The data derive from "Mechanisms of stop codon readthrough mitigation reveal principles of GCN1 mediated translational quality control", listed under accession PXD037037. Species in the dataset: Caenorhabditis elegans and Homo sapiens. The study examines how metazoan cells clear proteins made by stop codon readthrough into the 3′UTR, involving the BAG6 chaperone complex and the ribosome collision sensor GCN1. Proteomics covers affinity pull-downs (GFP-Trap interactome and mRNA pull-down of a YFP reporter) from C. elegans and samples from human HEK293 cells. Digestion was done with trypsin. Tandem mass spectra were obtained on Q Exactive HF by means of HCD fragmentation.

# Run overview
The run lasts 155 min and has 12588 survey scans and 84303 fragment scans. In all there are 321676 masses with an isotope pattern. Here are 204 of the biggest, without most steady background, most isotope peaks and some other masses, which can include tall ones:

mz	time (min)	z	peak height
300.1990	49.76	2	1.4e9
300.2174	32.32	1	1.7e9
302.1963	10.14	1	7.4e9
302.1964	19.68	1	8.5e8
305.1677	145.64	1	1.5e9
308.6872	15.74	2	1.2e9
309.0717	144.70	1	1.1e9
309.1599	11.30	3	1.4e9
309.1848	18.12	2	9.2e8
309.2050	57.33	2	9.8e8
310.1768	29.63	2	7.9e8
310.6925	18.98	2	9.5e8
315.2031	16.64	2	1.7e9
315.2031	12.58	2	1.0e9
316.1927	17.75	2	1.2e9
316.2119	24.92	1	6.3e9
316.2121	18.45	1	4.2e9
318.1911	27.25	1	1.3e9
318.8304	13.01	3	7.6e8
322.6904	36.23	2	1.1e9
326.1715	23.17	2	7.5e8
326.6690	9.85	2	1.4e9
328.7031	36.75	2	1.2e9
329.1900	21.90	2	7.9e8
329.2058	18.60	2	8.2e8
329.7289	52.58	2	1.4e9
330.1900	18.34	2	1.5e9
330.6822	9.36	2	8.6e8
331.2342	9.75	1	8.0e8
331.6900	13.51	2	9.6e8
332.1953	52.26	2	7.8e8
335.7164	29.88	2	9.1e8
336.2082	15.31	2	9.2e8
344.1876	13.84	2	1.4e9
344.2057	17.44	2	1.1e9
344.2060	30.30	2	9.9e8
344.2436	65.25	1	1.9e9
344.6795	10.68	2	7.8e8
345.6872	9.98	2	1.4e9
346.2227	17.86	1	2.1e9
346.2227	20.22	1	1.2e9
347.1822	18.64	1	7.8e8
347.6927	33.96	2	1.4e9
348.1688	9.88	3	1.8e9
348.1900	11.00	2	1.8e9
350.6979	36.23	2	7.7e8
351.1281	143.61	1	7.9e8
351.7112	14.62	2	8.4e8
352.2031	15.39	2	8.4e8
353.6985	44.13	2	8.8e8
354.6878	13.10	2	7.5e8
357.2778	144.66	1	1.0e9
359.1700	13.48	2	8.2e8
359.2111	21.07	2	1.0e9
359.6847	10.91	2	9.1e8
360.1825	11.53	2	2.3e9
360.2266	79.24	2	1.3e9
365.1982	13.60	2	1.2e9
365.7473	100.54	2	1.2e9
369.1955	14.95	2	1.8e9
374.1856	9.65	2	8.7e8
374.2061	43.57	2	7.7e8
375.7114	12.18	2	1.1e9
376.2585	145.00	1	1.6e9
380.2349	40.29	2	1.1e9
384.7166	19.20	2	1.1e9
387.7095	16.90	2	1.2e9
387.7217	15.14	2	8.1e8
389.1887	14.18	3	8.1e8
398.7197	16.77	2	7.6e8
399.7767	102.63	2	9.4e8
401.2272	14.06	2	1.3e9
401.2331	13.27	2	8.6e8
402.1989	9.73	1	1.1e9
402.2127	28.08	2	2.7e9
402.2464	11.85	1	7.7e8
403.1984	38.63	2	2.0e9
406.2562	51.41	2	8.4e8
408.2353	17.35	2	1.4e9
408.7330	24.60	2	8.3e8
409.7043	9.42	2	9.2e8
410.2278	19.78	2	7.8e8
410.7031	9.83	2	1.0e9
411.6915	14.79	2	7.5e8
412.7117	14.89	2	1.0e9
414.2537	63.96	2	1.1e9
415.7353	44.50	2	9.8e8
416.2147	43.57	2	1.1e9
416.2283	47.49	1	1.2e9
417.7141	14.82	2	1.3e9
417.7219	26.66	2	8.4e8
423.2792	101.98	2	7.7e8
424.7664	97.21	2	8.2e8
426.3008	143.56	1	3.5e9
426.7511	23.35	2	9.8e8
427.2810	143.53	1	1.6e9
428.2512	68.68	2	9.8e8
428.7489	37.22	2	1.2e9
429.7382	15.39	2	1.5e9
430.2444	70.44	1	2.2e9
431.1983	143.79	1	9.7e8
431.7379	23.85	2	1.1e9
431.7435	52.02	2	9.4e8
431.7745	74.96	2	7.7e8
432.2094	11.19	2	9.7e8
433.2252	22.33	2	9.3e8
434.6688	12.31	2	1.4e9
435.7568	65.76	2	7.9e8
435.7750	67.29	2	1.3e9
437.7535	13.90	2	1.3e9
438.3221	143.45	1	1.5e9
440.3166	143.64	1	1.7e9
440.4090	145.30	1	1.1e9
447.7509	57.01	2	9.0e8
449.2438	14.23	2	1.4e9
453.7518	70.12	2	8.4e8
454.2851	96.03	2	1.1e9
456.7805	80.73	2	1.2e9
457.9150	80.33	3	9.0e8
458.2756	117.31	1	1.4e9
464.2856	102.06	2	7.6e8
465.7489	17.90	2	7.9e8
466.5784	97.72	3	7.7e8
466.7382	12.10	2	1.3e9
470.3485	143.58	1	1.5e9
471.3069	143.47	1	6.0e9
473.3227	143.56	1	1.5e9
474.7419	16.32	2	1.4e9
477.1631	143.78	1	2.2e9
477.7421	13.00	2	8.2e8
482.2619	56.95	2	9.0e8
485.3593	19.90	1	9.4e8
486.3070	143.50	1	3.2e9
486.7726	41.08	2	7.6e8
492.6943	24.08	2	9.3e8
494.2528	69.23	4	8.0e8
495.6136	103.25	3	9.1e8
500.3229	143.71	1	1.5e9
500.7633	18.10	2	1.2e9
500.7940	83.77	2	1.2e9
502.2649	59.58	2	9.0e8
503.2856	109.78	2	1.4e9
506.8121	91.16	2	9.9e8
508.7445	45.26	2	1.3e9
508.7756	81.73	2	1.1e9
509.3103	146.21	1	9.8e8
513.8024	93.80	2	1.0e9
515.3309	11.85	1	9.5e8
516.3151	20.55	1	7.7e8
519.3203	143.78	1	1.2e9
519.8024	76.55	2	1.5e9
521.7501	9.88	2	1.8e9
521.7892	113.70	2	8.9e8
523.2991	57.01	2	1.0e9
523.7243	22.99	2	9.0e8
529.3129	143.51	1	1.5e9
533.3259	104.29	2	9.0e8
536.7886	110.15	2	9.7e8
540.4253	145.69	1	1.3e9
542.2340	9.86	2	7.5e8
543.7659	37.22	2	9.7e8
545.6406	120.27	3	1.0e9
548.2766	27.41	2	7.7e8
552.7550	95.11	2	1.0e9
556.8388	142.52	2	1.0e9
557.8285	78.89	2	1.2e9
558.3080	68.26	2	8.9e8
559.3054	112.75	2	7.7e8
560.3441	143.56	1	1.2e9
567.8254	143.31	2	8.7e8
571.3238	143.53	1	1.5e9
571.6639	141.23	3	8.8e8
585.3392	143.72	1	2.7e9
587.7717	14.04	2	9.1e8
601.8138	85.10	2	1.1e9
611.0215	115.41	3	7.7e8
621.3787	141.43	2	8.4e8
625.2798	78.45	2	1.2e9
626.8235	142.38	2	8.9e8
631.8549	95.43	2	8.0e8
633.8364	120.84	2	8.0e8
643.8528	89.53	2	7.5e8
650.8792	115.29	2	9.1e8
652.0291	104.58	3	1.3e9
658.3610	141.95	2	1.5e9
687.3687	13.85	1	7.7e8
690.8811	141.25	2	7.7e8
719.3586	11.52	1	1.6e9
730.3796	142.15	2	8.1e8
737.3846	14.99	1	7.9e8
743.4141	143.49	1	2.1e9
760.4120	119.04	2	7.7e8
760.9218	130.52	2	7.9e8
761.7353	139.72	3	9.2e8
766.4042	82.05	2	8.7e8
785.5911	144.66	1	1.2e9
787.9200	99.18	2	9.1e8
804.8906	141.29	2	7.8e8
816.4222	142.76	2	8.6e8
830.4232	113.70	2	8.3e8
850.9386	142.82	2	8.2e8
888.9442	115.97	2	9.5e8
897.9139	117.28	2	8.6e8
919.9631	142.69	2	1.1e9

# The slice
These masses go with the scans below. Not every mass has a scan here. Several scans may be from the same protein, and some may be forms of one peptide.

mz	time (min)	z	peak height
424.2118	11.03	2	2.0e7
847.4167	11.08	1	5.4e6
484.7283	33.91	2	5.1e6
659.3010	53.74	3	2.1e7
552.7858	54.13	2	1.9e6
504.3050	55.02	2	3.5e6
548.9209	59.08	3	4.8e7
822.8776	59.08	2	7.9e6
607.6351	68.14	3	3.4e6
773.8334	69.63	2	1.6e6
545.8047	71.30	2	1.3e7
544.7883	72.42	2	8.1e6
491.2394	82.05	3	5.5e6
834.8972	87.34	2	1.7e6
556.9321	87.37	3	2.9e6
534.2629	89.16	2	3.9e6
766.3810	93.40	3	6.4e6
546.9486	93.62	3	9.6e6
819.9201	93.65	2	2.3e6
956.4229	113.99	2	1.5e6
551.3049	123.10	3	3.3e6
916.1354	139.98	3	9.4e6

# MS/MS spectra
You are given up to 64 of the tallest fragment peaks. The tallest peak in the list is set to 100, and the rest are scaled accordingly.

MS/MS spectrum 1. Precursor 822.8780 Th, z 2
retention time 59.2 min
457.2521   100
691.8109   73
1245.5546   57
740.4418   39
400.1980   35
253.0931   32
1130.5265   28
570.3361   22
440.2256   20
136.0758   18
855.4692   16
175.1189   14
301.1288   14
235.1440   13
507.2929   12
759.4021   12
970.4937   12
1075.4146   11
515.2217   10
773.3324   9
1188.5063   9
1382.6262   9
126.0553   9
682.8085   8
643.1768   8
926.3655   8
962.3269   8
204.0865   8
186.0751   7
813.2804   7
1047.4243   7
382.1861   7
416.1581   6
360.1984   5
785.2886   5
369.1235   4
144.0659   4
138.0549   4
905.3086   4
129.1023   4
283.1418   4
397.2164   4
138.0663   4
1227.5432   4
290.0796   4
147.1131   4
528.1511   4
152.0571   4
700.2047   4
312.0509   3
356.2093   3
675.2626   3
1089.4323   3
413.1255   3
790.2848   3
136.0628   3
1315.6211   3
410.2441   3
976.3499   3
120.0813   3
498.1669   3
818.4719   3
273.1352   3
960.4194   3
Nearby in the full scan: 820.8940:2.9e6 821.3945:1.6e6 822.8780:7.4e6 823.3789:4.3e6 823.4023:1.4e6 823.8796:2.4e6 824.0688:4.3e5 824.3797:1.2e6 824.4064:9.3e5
Peak labels: 457.2521 -> y(4), 691.8109 -> y(12)(2+), 1245.5546 -> y(11), 740.4418 -> y(7), 400.1980 -> b(3), 253.0931 -> int. HD, 1130.5265 -> y(10), 570.3361 -> y(5), 440.2256 -> y(4)-NH3, 136.0758 -> imm(Y), 855.4692 -> y(8), 175.1189 -> y(1), 301.1288 -> int. YH, 235.1440 -> a(2), 970.4937 -> y(9), 1075.4146 -> b(9), 515.2217 -> b(4), 1188.5063 -> b(10), 682.8085 -> y(12)-H2O(2+), 962.3269 -> b(8), 1047.4243 -> a(9), 382.1861 -> b(3)-H2O, 416.1581 -> int. YHD, 360.1984 -> y(3), 905.3086 -> b(7), 283.1418 -> int. PGQ, 1227.5432 -> y(11)-H2O, 528.1511 -> int. HDC(cam)D, 675.2626 -> b(5), 413.1255 -> int. HDC(cam), 790.2848 -> b(6), 273.1352 -> int. YH-CO
Call: VYHDC(cam)DDGIIPGQR [confident]
From: Transthyretin-like family protein (ttr-51, O62289)

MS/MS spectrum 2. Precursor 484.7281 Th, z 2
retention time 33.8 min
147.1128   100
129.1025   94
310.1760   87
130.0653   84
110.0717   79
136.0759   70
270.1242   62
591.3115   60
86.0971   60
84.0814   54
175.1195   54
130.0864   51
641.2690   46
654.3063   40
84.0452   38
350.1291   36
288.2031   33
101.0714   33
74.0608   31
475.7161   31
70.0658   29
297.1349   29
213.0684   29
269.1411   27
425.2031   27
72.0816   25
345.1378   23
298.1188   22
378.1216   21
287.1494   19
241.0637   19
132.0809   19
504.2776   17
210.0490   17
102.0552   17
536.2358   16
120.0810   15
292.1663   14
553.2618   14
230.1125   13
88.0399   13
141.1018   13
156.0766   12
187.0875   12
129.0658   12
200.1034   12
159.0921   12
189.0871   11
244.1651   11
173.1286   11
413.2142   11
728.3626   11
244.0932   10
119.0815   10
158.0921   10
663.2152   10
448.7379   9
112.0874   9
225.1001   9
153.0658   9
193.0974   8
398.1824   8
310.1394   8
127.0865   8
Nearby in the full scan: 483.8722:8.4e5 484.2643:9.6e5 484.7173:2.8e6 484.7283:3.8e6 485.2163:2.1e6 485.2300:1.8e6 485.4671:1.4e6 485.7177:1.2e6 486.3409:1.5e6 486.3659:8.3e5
Peak labels: 147.1128 -> y(1), 129.1025 -> y(1)-H2O, 310.1760 -> y(2), 136.0759 -> imm(Y), 84.0814 -> imm(K-NH3), 130.0864 -> y(1)-NH3, 641.2690 -> b(5)-H2O, 654.3063 -> y(5), 84.0452 -> imm(Q-NH3), 101.0714 -> a(1), 74.0608 -> imm(T), 297.1349 -> b(2)-H2O, 425.2031 -> y(3), 345.1378 -> int. TQD, 298.1188 -> b(2)-NH3, 287.1494 -> a(2), 536.2358 -> y(4)-NH3, 292.1663 -> y(2)-H2O, 553.2618 -> y(4), 88.0399 -> imm(D), 159.0921 -> imm(W), 398.1824 -> b(3)-H2O
Call: QWTQDYK [probable]
From: DNA topoisomerase 2 top-2 (top-2, Q23670) (or a close relative)

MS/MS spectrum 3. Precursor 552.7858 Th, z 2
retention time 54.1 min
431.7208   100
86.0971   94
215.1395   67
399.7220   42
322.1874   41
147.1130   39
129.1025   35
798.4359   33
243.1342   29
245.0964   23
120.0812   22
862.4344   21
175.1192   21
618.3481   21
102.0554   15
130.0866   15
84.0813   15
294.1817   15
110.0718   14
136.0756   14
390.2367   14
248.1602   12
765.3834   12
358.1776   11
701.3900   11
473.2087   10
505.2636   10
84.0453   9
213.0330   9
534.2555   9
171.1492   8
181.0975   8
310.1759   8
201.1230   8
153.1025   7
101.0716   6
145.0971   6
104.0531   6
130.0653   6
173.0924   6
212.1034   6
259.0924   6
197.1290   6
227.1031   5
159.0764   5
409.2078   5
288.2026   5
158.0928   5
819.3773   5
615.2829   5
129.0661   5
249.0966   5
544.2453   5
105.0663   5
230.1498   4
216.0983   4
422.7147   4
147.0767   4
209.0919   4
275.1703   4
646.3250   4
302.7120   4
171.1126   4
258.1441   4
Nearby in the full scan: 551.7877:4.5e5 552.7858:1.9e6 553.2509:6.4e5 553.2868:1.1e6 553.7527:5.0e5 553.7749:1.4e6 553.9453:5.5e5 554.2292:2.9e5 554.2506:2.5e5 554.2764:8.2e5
Peak labels: 431.7208 -> y(8)(2+), 86.0971 -> imm(L/I), 215.1395 -> a(2), 399.7220 -> y(8)-CH4SO(2+), 147.1130 -> y(1), 129.1025 -> y(1)-H2O, 798.4359 -> y(8)-CH4SO, 243.1342 -> b(2), 245.0964 -> int. PM(ox), 862.4344 -> y(8), 618.3481 -> y(6), 102.0554 -> imm(E), 130.0866 -> y(1)-NH3, 84.0813 -> imm(K-NH3), 390.2367 -> y(4), 248.1602 -> y(2), 765.3834 -> y(7), 358.1776 -> int. PM(ox)L, 473.2087 -> int. PM(ox)LD, 505.2636 -> y(5), 84.0453 -> imm(E-H2O), 145.0971 -> int. AT-CO, 104.0531 -> imm(M), 173.0924 -> int. AT, 227.1031 -> int. EP, 615.2829 -> int. PM(ox)LDAA, 544.2453 -> int. PM(ox)LDA, 230.1498 -> y(2)-H2O, 422.7147 -> y(8)-H2O(2+), 209.0919 -> int. EP-H2O
Call: IEPM(ox)LDAATK [confident]
From: DNA topoisomerase 2 top-2 (top-2, Q23670)

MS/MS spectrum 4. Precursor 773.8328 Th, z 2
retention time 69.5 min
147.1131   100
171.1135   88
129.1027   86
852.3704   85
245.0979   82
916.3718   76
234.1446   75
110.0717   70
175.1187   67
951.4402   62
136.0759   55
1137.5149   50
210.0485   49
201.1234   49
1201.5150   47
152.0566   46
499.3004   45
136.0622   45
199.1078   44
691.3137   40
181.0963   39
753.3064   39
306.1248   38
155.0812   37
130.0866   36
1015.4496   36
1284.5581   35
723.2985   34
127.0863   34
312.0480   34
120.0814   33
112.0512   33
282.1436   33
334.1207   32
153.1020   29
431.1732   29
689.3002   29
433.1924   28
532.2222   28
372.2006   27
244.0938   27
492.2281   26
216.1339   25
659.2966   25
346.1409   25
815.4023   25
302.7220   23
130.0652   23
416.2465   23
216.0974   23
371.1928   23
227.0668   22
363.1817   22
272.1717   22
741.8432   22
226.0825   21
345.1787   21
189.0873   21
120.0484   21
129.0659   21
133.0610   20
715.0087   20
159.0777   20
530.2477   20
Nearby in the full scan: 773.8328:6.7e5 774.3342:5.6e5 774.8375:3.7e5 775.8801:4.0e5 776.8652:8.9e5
Peak labels: 147.1131 -> y(1), 171.1135 -> a(2), 129.1027 -> y(1)-H2O, 852.3704 -> y(7)-CH4SO, 916.3718 -> y(7), 234.1446 -> y(2), 951.4402 -> y(8)-CH4SO, 136.0759 -> imm(Y), 1137.5149 -> y(9)-CH4SO, 1201.5150 -> y(9), 199.1078 -> b(2), 181.0963 -> b(2)-H2O, 753.3064 -> y(6), 130.0866 -> y(1)-NH3, 1015.4496 -> y(8), 1284.5581 -> y(10)-CH4SO, 723.2985 -> y(11)(2+), 282.1436 -> b(3)-CH4SO, 431.1732 -> int. PM(ox)W, 433.1924 -> int. M(ox)WV, 532.2222 -> b(4), 492.2281 -> y(4), 216.1339 -> y(2)-H2O, 346.1409 -> b(3), 363.1817 -> y(3), 345.1787 -> y(3)-H2O
Call: TPM(ox)WVYNM(ox)EESK [confident]
From: DNA topoisomerase 2 top-2 (top-2, Q23670)

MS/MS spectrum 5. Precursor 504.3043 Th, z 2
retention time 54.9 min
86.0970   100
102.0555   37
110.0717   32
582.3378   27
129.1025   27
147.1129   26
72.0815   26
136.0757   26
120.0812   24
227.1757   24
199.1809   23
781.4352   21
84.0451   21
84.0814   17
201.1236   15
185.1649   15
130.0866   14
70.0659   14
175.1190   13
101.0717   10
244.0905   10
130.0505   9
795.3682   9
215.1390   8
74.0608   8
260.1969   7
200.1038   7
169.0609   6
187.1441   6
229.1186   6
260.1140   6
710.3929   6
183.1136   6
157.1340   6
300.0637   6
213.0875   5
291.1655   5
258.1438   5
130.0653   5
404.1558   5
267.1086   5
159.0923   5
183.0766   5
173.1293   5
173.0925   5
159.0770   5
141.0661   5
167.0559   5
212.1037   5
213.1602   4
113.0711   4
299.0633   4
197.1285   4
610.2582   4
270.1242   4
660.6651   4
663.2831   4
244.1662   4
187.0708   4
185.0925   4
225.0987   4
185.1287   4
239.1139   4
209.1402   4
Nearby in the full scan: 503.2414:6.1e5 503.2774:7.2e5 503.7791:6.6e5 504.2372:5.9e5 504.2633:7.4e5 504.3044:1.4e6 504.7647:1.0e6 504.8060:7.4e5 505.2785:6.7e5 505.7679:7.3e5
Peak labels: 86.0970 -> imm(L/I), 582.3378 -> y(5), 72.0815 -> imm(V), 227.1757 -> b(2), 199.1809 -> a(2), 781.4352 -> y(7), 84.0451 -> imm(Q-NH3), 70.0659 -> imm(P), 175.1190 -> y(1), 101.0717 -> imm(Q), 710.3929 -> y(6)
Call: LLAQPNPVR [likely]
From: Retinol dehydrogenase 13 (dhs-24, Q9U1Y6), if the peptide is right

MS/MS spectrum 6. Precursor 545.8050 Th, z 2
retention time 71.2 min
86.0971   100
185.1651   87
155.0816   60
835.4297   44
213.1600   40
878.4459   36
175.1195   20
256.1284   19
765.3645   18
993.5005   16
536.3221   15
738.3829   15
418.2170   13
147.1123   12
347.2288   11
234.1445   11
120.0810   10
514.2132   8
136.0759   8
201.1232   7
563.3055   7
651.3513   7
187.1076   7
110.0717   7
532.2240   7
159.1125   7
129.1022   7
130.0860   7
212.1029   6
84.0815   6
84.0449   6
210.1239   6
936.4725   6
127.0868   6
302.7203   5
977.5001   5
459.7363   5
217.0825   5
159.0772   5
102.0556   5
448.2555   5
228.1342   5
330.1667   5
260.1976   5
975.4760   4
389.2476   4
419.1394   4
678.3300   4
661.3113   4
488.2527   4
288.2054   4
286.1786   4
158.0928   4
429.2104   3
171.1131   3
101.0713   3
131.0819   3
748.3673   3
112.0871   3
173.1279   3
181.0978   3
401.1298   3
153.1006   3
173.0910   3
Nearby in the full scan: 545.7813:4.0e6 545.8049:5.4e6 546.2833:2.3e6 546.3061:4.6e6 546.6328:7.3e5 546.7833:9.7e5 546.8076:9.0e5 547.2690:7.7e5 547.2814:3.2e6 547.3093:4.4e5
Peak labels: 86.0971 -> imm(L/I), 185.1651 -> a(2), 213.1600 -> b(2), 878.4459 -> y(8), 765.3645 -> y(7), 147.1123 -> y(1), 347.2288 -> y(3), 234.1445 -> y(2), 201.1232 -> int. LS, 563.3055 -> y(5), 129.1022 -> y(1)-H2O, 130.0860 -> y(1)-NH3, 84.0815 -> imm(K-NH3), 84.0449 -> imm(E-H2O), 217.0825 -> int. SE, 102.0556 -> imm(E), 330.1667 -> int. SEL, 419.1394 -> int. SDSE, 678.3300 -> y(6), 661.3113 -> y(6)-NH3, 173.1279 -> int. LS-CO
Call: IVLSDSELSK [confident]
From: Putative metallophosphoesterase F40B5.2 (F40B5.2, Q09320)

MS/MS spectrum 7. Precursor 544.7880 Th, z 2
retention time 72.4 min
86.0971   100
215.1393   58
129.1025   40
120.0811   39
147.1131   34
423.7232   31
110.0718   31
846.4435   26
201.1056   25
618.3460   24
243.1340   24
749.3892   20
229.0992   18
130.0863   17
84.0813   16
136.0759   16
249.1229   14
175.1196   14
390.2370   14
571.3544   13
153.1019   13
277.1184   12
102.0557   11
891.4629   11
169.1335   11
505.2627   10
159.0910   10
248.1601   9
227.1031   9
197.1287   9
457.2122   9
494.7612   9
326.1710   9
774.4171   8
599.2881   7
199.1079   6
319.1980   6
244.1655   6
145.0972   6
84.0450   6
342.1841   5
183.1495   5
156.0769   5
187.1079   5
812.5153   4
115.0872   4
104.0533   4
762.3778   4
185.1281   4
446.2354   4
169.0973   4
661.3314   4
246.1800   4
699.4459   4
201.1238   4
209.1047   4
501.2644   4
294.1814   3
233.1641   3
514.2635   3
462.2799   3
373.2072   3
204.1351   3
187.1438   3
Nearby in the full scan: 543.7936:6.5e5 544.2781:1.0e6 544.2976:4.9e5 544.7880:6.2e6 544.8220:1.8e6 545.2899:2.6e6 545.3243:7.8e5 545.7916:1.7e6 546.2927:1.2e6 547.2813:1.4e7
Against scan 3, this peptide measures about 16.00 Da lighter. Shared peaks include scan 3's b(2), y(1), y(2), y(4), y(5) and y(6). Shifted by that mass, divided by the ion's charge: scan 3's y(7) to 749.3892, y(8) to 846.4435, y(8)(2+) to 423.7232.
Peak labels: 86.0971 -> imm(L/I), 215.1393 -> a(2), 129.1025 -> y(1)-H2O, 147.1131 -> y(1), 423.7232 -> y(8)(2+), 846.4435 -> y(8), 201.1056 -> int. PM-CO, 618.3460 -> y(6), 243.1340 -> b(2), 749.3892 -> y(7), 229.0992 -> int. PM, 130.0863 -> y(1)-NH3, 84.0813 -> imm(K-NH3), 390.2370 -> y(4), 102.0557 -> imm(E), 505.2627 -> y(5), 248.1601 -> y(2), 227.1031 -> int. EP, 457.2122 -> int. PMLD, 599.2881 -> int. PMLDAA, 199.1079 -> int. EP-CO, 319.1980 -> y(3), 84.0450 -> imm(E-H2O), 342.1841 -> int. PML, 104.0533 -> imm(M), 373.2072 -> y(4)-NH3
Call: IEPMLDAATK [confident]
From: DNA topoisomerase 2 top-2 (top-2, Q23670)

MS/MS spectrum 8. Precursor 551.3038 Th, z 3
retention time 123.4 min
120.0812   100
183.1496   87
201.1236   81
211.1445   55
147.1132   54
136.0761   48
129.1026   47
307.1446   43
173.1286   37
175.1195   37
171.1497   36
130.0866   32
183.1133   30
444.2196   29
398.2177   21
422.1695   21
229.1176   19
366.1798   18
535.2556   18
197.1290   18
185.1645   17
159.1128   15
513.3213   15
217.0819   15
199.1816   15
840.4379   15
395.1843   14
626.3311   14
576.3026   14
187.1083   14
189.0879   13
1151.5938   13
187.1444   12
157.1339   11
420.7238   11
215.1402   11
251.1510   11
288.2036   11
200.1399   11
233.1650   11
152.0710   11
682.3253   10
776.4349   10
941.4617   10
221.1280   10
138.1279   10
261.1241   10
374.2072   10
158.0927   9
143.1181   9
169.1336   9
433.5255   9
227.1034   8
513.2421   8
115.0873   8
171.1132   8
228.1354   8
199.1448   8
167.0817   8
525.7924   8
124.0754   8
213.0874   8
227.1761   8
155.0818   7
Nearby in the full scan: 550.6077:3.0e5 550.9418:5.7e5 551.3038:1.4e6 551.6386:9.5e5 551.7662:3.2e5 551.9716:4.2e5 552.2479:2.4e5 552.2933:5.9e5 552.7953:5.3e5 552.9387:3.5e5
Peak labels: no assignments
Call: no peptide assigned
A peptide near this m/z would explain some peaks: LFHLDPSGTFIDC(cam)K (3+, m/z 550.61): 147.1132 -> y(1), 307.1446 -> y(2), 398.2177 -> b(3), 422.1695 -> y(3), 535.2556 -> y(4), 626.3311 -> b(5), 682.3253 -> y(5)

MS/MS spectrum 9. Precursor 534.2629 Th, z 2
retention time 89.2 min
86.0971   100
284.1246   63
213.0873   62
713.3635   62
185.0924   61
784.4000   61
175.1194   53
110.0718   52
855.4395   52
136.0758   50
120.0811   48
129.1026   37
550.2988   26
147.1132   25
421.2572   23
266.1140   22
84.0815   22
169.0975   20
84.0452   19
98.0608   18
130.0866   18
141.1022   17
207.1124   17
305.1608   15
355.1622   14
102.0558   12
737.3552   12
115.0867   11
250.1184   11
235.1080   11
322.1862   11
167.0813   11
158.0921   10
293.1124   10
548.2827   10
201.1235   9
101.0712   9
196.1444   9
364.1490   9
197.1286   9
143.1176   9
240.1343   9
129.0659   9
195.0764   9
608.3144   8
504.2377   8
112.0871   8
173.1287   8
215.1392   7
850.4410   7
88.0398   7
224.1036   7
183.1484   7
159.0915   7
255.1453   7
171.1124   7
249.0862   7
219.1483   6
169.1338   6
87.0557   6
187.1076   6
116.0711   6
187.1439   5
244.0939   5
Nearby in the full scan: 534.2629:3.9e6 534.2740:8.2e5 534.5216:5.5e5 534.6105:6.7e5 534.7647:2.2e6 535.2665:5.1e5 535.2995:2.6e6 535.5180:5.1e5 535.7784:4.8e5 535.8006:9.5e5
Peak labels: 284.1246 -> b(3), 213.0873 -> b(2), 713.3635 -> y(5), 185.0924 -> a(2), 784.4000 -> y(6), 175.1194 -> y(1), 855.4395 -> y(7), 136.0758 -> imm(Y), 120.0811 -> imm(F), 550.2988 -> y(4), 421.2572 -> y(3), 266.1140 -> b(3)-H2O, 169.0975 -> int. PA, 84.0452 -> imm(E-H2O), 141.1022 -> int. PA-CO, 207.1124 -> int. AY-CO, 305.1608 -> y(2)-NH3, 355.1622 -> b(4), 102.0558 -> imm(E), 235.1080 -> int. AY, 322.1862 -> y(2), 158.0921 -> y(1)-NH3, 293.1124 -> int. YE, 364.1490 -> int. AYE, 240.1343 -> int. PAA, 195.0764 -> b(2)-H2O, 112.0871 -> imm(R-NH3), 88.0398 -> a(1)
Call: DPAAYEVFR [confident]
From: RIIa domain-containing protein (CELE_F39H12.3, Q20199)

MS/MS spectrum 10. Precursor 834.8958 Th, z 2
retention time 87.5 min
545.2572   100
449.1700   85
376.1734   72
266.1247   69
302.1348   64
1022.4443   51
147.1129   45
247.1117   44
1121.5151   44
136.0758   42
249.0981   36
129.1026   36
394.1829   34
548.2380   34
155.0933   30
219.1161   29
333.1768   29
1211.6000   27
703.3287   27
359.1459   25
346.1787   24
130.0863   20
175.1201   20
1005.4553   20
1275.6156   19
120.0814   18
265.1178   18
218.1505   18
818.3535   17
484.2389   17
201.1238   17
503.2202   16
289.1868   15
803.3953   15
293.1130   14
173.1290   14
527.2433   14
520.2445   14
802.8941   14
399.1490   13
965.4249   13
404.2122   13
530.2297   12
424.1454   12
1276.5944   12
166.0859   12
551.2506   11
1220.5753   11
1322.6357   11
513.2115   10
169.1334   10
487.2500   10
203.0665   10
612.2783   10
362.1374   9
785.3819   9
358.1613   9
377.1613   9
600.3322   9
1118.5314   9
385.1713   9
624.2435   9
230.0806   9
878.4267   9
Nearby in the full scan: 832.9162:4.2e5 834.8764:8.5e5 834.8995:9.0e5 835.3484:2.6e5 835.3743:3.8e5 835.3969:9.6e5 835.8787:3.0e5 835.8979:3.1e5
Peak labels: 376.1734 -> b(3)-H2O, 266.1247 -> b(2), 147.1129 -> y(1), 249.0981 -> b(2)-NH3, 129.1026 -> y(1)-H2O, 394.1829 -> b(3), 1211.6000 -> y(11)-CH4SO, 130.0863 -> y(1)-NH3, 1005.4553 -> b(8), 1275.6156 -> y(11), 218.1505 -> y(2), 201.1238 -> y(2)-NH3, 289.1868 -> y(3), 803.3953 -> p-CH4SO(2+) iso1, 802.8941 -> p-CH4SO(2+), 404.2122 -> y(4), 551.2506 -> y(5), 513.2115 -> int. PWND, 487.2500 -> y(5)-CH4SO, 612.2783 -> int. PWNDV, 377.1613 -> b(3)-NH3, 600.3322 -> y(6)-CH4SO, 1118.5314 -> b(9), 878.4267 -> y(8)
Call: HQQPWNDVIM(ox)DAAK [confident]
From: Retinol dehydrogenase 13 (dhs-24, Q9U1Y6)

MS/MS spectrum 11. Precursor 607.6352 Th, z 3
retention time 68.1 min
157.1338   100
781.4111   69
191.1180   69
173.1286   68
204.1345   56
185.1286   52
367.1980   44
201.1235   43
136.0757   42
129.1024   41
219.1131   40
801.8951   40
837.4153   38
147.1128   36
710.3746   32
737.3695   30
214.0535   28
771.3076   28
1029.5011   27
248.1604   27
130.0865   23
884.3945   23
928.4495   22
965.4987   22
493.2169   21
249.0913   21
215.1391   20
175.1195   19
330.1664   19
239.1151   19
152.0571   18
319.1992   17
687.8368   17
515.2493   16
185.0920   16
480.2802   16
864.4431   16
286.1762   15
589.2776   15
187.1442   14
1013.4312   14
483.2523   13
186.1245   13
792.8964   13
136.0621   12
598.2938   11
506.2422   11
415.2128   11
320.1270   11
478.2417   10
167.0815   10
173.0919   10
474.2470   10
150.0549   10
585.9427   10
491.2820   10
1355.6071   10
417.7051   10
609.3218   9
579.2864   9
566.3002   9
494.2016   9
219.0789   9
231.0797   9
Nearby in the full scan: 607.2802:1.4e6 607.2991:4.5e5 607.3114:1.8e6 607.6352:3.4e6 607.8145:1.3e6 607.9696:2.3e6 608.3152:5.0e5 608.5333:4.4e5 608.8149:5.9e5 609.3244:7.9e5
Peak labels: 191.1180 -> a(2), 129.1024 -> y(1)-H2O, 219.1131 -> b(2), 801.8951 -> y(15)(2+), 837.4153 -> y(16)(2+), 147.1128 -> y(1), 737.3695 -> y(14)(2+), 248.1604 -> y(2), 130.0865 -> y(1)-NH3, 319.1992 -> y(3), 687.8368 -> y(13)(2+), 589.2776 -> y(6)-NH3, 792.8964 -> y(15)-H2O(2+), 415.2128 -> b(7)(2+), 491.2820 -> y(5), 417.7051 -> y(8)(2+)
Call: FAEVERPASPMDTAATK [confident]
From: RIIa domain-containing protein (CELE_F39H12.3, Q20199)
Probably mixed in: SLELYDSC(cam)AR (2+, m/z 607.28): 175.1195 -> y(1), 201.1235 -> b(2), 330.1664 -> b(3), 493.2169 -> y(4), 771.3076 -> y(6), 884.3945 -> y(7), 1013.4312 -> y(8)

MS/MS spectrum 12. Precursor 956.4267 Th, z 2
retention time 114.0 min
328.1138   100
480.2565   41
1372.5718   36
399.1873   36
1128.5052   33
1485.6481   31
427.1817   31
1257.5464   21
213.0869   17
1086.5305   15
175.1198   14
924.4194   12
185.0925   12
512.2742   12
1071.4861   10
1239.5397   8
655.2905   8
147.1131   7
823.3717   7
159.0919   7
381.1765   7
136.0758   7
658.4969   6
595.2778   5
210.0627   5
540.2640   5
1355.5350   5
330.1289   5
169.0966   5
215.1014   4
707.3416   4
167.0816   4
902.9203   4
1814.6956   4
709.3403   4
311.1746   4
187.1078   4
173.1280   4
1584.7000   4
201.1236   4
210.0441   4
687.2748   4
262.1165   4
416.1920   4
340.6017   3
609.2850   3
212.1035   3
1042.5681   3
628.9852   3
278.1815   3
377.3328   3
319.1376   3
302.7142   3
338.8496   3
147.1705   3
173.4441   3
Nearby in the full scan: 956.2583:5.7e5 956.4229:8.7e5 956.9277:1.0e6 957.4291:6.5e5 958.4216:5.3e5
Peak labels: 328.1138 -> b(3), 480.2565 -> y(4), 1372.5718 -> y(12), 399.1873 -> a(4), 1128.5052 -> y(10), 1485.6481 -> y(13), 427.1817 -> b(4), 1257.5464 -> y(11), 213.0869 -> b(2), 175.1198 -> y(1), 924.4194 -> y(8), 185.0925 -> a(2), 512.2742 -> a(5), 1071.4861 -> y(9), 1239.5397 -> y(11)-H2O, 655.2905 -> b(6), 823.3717 -> y(7), 595.2778 -> y(5), 540.2640 -> b(5), 1355.5350 -> y(12)-NH3, 330.1289 -> int. DDV, 215.1014 -> int. DV, 187.1078 -> int. DV-CO, 1584.7000 -> y(14)
Call: PDDVLDEGFTNNDGTFR [confident]
From: Transthyretin-like family protein (ttr-51, O62289)

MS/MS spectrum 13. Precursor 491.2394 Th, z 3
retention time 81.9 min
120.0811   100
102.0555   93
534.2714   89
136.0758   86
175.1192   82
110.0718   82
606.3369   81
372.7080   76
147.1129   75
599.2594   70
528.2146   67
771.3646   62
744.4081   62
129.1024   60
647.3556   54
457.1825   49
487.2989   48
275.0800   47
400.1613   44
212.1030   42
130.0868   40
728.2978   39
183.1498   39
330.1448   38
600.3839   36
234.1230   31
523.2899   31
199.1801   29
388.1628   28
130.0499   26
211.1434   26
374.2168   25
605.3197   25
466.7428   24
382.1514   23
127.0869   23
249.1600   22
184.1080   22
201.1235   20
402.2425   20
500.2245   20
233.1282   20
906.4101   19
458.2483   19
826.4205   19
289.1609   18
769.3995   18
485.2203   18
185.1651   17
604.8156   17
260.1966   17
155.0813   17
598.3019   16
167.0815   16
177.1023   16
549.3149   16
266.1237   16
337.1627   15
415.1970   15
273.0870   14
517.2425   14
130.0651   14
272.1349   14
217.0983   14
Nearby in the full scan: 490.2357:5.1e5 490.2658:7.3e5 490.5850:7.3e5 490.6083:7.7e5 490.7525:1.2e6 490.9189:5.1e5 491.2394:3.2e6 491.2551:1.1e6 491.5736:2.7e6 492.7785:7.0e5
Peak labels: 120.0811 -> imm(F), 102.0555 -> imm(E), 534.2714 -> y(4), 110.0718 -> imm(H), 372.7080 -> y(6)(2+), 147.1129 -> y(1), 599.2594 -> b(6), 528.2146 -> b(5), 744.4081 -> y(6), 129.1024 -> y(1)-H2O, 647.3556 -> y(5), 457.1825 -> b(4), 400.1613 -> b(3), 130.0868 -> y(1)-NH3, 728.2978 -> b(7), 388.1628 -> int. LC(cam)N, 382.1514 -> b(3)-H2O, 500.2245 -> a(5), 485.2203 -> int. PLC(cam)N, 260.1966 -> y(2), 598.3019 -> int. PLC(cam)NL, 266.1237 -> int. HGA, 337.1627 -> int. HGAA, 517.2425 -> y(4)-NH3
Call: DFHGAAEPLC(cam)NLK [confident]
From: Putative metallophosphoesterase F40B5.2 (F40B5.2, Q09320)

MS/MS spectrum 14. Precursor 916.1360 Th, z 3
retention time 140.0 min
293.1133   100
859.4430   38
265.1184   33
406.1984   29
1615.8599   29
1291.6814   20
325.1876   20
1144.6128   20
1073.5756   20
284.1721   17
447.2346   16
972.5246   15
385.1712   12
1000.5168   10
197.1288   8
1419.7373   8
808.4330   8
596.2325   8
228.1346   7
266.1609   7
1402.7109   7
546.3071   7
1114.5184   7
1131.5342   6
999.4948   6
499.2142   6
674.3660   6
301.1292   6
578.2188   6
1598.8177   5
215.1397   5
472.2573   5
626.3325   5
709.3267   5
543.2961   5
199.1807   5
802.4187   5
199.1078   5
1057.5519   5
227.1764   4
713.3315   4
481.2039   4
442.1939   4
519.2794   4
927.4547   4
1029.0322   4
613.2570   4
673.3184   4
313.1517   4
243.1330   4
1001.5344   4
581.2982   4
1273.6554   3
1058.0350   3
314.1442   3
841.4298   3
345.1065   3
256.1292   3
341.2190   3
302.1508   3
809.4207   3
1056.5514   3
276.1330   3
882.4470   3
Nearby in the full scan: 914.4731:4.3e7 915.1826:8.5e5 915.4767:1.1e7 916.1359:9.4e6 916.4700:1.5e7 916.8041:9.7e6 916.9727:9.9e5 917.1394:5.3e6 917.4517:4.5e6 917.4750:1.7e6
Peak labels: 293.1133 -> b(2), 859.4430 -> y(7), 265.1184 -> a(2), 406.1984 -> b(3), 1615.8599 -> y(14), 1291.6814 -> y(11), 325.1876 -> int. PVQ, 1144.6128 -> y(10), 1073.5756 -> y(9), 284.1721 -> y(2), 447.2346 -> y(3), 972.5246 -> y(8), 385.1712 -> int. PTGE, 1000.5168 -> y(18)(2+), 197.1288 -> int. PV, 1419.7373 -> y(12), 808.4330 -> y(14)(2+), 228.1346 -> int. LN, 266.1609 -> y(2)-H2O, 1402.7109 -> y(12)-NH3, 546.3071 -> y(4), 1131.5342 -> b(11), 674.3660 -> y(5), 301.1292 -> int. YH, 215.1397 -> int. TI, 472.2573 -> int. PVQF, 543.2961 -> int. PVQFA, 199.1807 -> int. IL-CO, 802.4187 -> y(6), 199.1078 -> int. PT, 227.1764 -> int. IL, 519.2794 -> b(4), 927.4547 -> b(9)-H2O, 1029.0322 -> y(19)(2+), 673.3184 -> b(6)-NH3, 313.1517 -> int. GGPT, 243.1330 -> int. EI, 314.1442 -> int. GQQ, 256.1292 -> int. GPT, 341.2190 -> int. ILN, 1056.5514 -> y(9)-NH3, 276.1330 -> int. QF
Call: YEILNGGPTGEPVQFATIGQQVYHK [confident]
From: Cuticlin-3 (cut-3, Q19707)

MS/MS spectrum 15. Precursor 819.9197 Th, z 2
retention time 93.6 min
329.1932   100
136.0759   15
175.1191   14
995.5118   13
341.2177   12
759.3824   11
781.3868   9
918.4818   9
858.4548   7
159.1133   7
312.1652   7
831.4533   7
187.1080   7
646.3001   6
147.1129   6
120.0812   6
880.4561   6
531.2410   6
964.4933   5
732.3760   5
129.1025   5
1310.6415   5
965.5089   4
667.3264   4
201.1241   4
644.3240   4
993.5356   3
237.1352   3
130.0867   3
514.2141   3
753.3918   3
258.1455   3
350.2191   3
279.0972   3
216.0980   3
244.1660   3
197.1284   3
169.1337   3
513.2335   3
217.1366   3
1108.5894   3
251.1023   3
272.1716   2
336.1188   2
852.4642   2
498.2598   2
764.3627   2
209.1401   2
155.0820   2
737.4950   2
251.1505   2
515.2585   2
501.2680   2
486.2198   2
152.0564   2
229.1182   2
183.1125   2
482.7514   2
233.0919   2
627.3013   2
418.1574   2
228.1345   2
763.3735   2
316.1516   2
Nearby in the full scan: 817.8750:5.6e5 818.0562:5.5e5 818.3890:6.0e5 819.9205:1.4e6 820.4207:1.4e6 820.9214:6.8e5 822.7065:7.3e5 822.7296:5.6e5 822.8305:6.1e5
Peak labels: 329.1932 -> y(3), 175.1191 -> y(1), 995.5118 -> y(9), 759.3824 -> y(7), 781.3868 -> b(7), 858.4548 -> y(8), 312.1652 -> y(3)-NH3, 646.3001 -> y(6), 880.4561 -> b(8), 531.2410 -> b(5), 1310.6415 -> b(12), 201.1241 -> b(2), 644.3240 -> b(6), 993.5356 -> b(9), 237.1352 -> int. HV, 514.2141 -> b(5)-NH3, 753.3918 -> a(7), 350.2191 -> int. IHV, 216.0980 -> int. TN, 513.2335 -> b(5)-H2O, 1108.5894 -> y(10), 852.4642 -> a(8), 498.2598 -> y(9)(2+), 764.3627 -> b(7)-NH3, 209.1401 -> int. HV-CO, 155.0820 -> int. PG, 251.1505 -> int. IH, 515.2585 -> y(5), 183.1125 -> b(2)-H2O, 627.3013 -> b(6)-NH3, 418.1574 -> int. SDTN, 228.1345 -> int. NI, 763.3735 -> y(14)(2+), 316.1516 -> b(3)
Call: LSDTNIHVLMADPGR [confident]
From: Retinol dehydrogenase 13 (dhs-24, Q9U1Y6)

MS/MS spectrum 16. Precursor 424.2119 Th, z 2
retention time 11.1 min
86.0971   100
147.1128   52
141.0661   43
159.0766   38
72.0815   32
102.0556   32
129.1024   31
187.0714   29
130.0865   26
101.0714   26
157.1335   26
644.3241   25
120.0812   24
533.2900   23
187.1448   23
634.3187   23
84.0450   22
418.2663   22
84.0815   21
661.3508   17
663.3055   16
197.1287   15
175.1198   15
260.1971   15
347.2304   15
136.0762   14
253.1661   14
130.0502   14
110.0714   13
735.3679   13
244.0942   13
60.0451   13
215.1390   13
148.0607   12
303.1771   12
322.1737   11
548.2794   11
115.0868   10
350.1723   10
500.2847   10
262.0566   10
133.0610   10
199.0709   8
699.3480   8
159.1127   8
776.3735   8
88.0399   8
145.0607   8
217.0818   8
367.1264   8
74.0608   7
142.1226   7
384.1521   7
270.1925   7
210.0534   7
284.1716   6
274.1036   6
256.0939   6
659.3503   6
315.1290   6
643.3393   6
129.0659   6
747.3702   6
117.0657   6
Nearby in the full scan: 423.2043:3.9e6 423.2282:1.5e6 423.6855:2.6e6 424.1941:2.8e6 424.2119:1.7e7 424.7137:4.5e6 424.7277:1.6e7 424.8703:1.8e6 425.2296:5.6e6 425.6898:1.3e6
Peak labels: 86.0971 -> imm(L/I), 147.1128 -> y(1), 159.0766 -> a(2), 129.1024 -> y(1)-H2O, 187.0714 -> b(2), 130.0865 -> y(1)-NH3, 101.0714 -> imm(Q), 644.3241 -> y(6)-NH3, 533.2900 -> y(5), 84.0450 -> imm(Q-NH3), 418.2663 -> y(4), 84.0815 -> imm(K-NH3), 661.3508 -> y(6), 260.1971 -> y(2), 347.2304 -> y(3), 60.0451 -> imm(S), 322.1737 -> y(6)-H2O(2+), 776.3735 -> y(7), 88.0399 -> imm(D), 274.1036 -> int. DAS, 256.0939 -> int. DAS-H2O, 315.1290 -> b(3), 643.3393 -> y(6)-H2O
Call: ADQDASIK [confident]
From: DNA topoisomerase 2 top-2 (top-2, Q23670)

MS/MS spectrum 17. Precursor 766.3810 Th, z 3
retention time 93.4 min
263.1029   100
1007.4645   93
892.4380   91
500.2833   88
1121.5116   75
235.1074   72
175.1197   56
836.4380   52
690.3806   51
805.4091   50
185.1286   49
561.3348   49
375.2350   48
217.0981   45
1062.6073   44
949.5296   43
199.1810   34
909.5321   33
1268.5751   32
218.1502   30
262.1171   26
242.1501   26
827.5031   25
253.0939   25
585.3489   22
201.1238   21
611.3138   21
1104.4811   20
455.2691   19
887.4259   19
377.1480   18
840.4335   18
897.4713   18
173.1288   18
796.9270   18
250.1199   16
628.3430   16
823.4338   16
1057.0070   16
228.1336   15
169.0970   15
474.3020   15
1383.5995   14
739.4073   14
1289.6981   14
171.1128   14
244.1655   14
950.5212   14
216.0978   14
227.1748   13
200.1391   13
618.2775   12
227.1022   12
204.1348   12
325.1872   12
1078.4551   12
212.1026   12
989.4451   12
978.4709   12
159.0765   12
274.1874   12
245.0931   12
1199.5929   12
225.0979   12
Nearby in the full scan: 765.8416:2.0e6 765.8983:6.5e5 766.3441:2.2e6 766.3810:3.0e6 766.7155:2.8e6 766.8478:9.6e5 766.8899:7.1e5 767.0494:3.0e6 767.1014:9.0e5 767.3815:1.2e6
Peak labels: 500.2833 -> y(5), 836.4380 -> y(8), 185.1286 -> b(2), 1062.6073 -> y(10), 949.5296 -> y(9), 218.1502 -> y(2), 242.1501 -> b(3), 201.1238 -> y(2)-NH3, 611.3138 -> y(6)-NH3, 840.4335 -> y(16)(2+), 796.9270 -> y(15)(2+), 628.3430 -> y(6), 1057.0070 -> y(20)(2+), 739.4073 -> y(14)(2+), 200.1391 -> y(2)-H2O, 325.1872 -> b(4)-H2O
Call: ALGTC(cam)N(deam)SDSTNILLAHQPNAAK [probable]
From: Putative metallophosphoesterase F40B5.2 (F40B5.2, Q09320)

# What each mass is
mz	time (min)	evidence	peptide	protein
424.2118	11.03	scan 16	ADQDASIK	top-2
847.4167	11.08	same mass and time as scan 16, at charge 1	ADQDASIK	top-2
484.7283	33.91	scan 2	QWTQDYK	top-2 (or a close relative)
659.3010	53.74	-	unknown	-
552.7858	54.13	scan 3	IEPM(ox)LDAATK	top-2
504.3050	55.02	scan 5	LLAQPNPVR (uncertain)	dhs-24, if the peptide is right
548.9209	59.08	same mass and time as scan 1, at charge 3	VYHDC(cam)DDGIIPGQR	ttr-51
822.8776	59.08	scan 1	VYHDC(cam)DDGIIPGQR	ttr-51
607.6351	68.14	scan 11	FAEVERPASPMDTAATK	RIIa domain-containing protein (Q20199)
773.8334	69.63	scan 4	TPM(ox)WVYNM(ox)EESK	top-2
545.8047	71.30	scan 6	IVLSDSELSK	F40B5.2
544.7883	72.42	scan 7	IEPMLDAATK	top-2
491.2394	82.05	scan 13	DFHGAAEPLC(cam)NLK	F40B5.2
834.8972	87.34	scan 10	HQQPWNDVIM(ox)DAAK	dhs-24
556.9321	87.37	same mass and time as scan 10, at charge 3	HQQPWNDVIM(ox)DAAK	dhs-24
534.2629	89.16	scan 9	DPAAYEVFR	RIIa domain-containing protein (Q20199)
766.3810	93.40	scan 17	ALGTC(cam)N(deam)SDSTNILLAHQPNAAK	F40B5.2
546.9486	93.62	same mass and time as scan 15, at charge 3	LSDTNIHVLMADPGR	dhs-24
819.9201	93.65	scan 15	LSDTNIHVLMADPGR	dhs-24
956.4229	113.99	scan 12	PDDVLDEGFTNNDGTFR	ttr-51
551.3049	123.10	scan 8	unknown	-
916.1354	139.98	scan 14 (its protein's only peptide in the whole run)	YEILNGGPTGEPVQFATIGQQVYHK	cut-3 (rests on one peptide)

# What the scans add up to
- Scans 1 and 12: 2 peptides of Transthyretin-like family protein (ttr-51, O62289). These scans cover residues 52-68 and 85-98 of its 138 residues.
- Scans 2, 3, 4, 7 and 16: 4 peptides of DNA topoisomerase 2 top-2 (top-2, Q23670). These scans cover residues 93-104, 965-971, 1235-1242 and 1275-1284 of its 1520 residues. 1 of the peptides could also come from a close relative.
- Scans 6, 13 and 17: 3 peptides of Putative metallophosphoesterase F40B5.2 (F40B5.2, Q09320). These scans cover residues 296-308 and 381-412 of its 482 residues.
- Scans 9 and 11: 2 peptides of RIIa domain-containing protein (CELE_F39H12.3, Q20199). These scans cover residues 56-64 and 71-87 of its 210 residues.
- Scans 10 and 15: 2 peptides of Retinol dehydrogenase 13 (dhs-24, Q9U1Y6). These scans cover residues 235-249 and 311-324 of its 384 residues. Scan 5 may belong here too.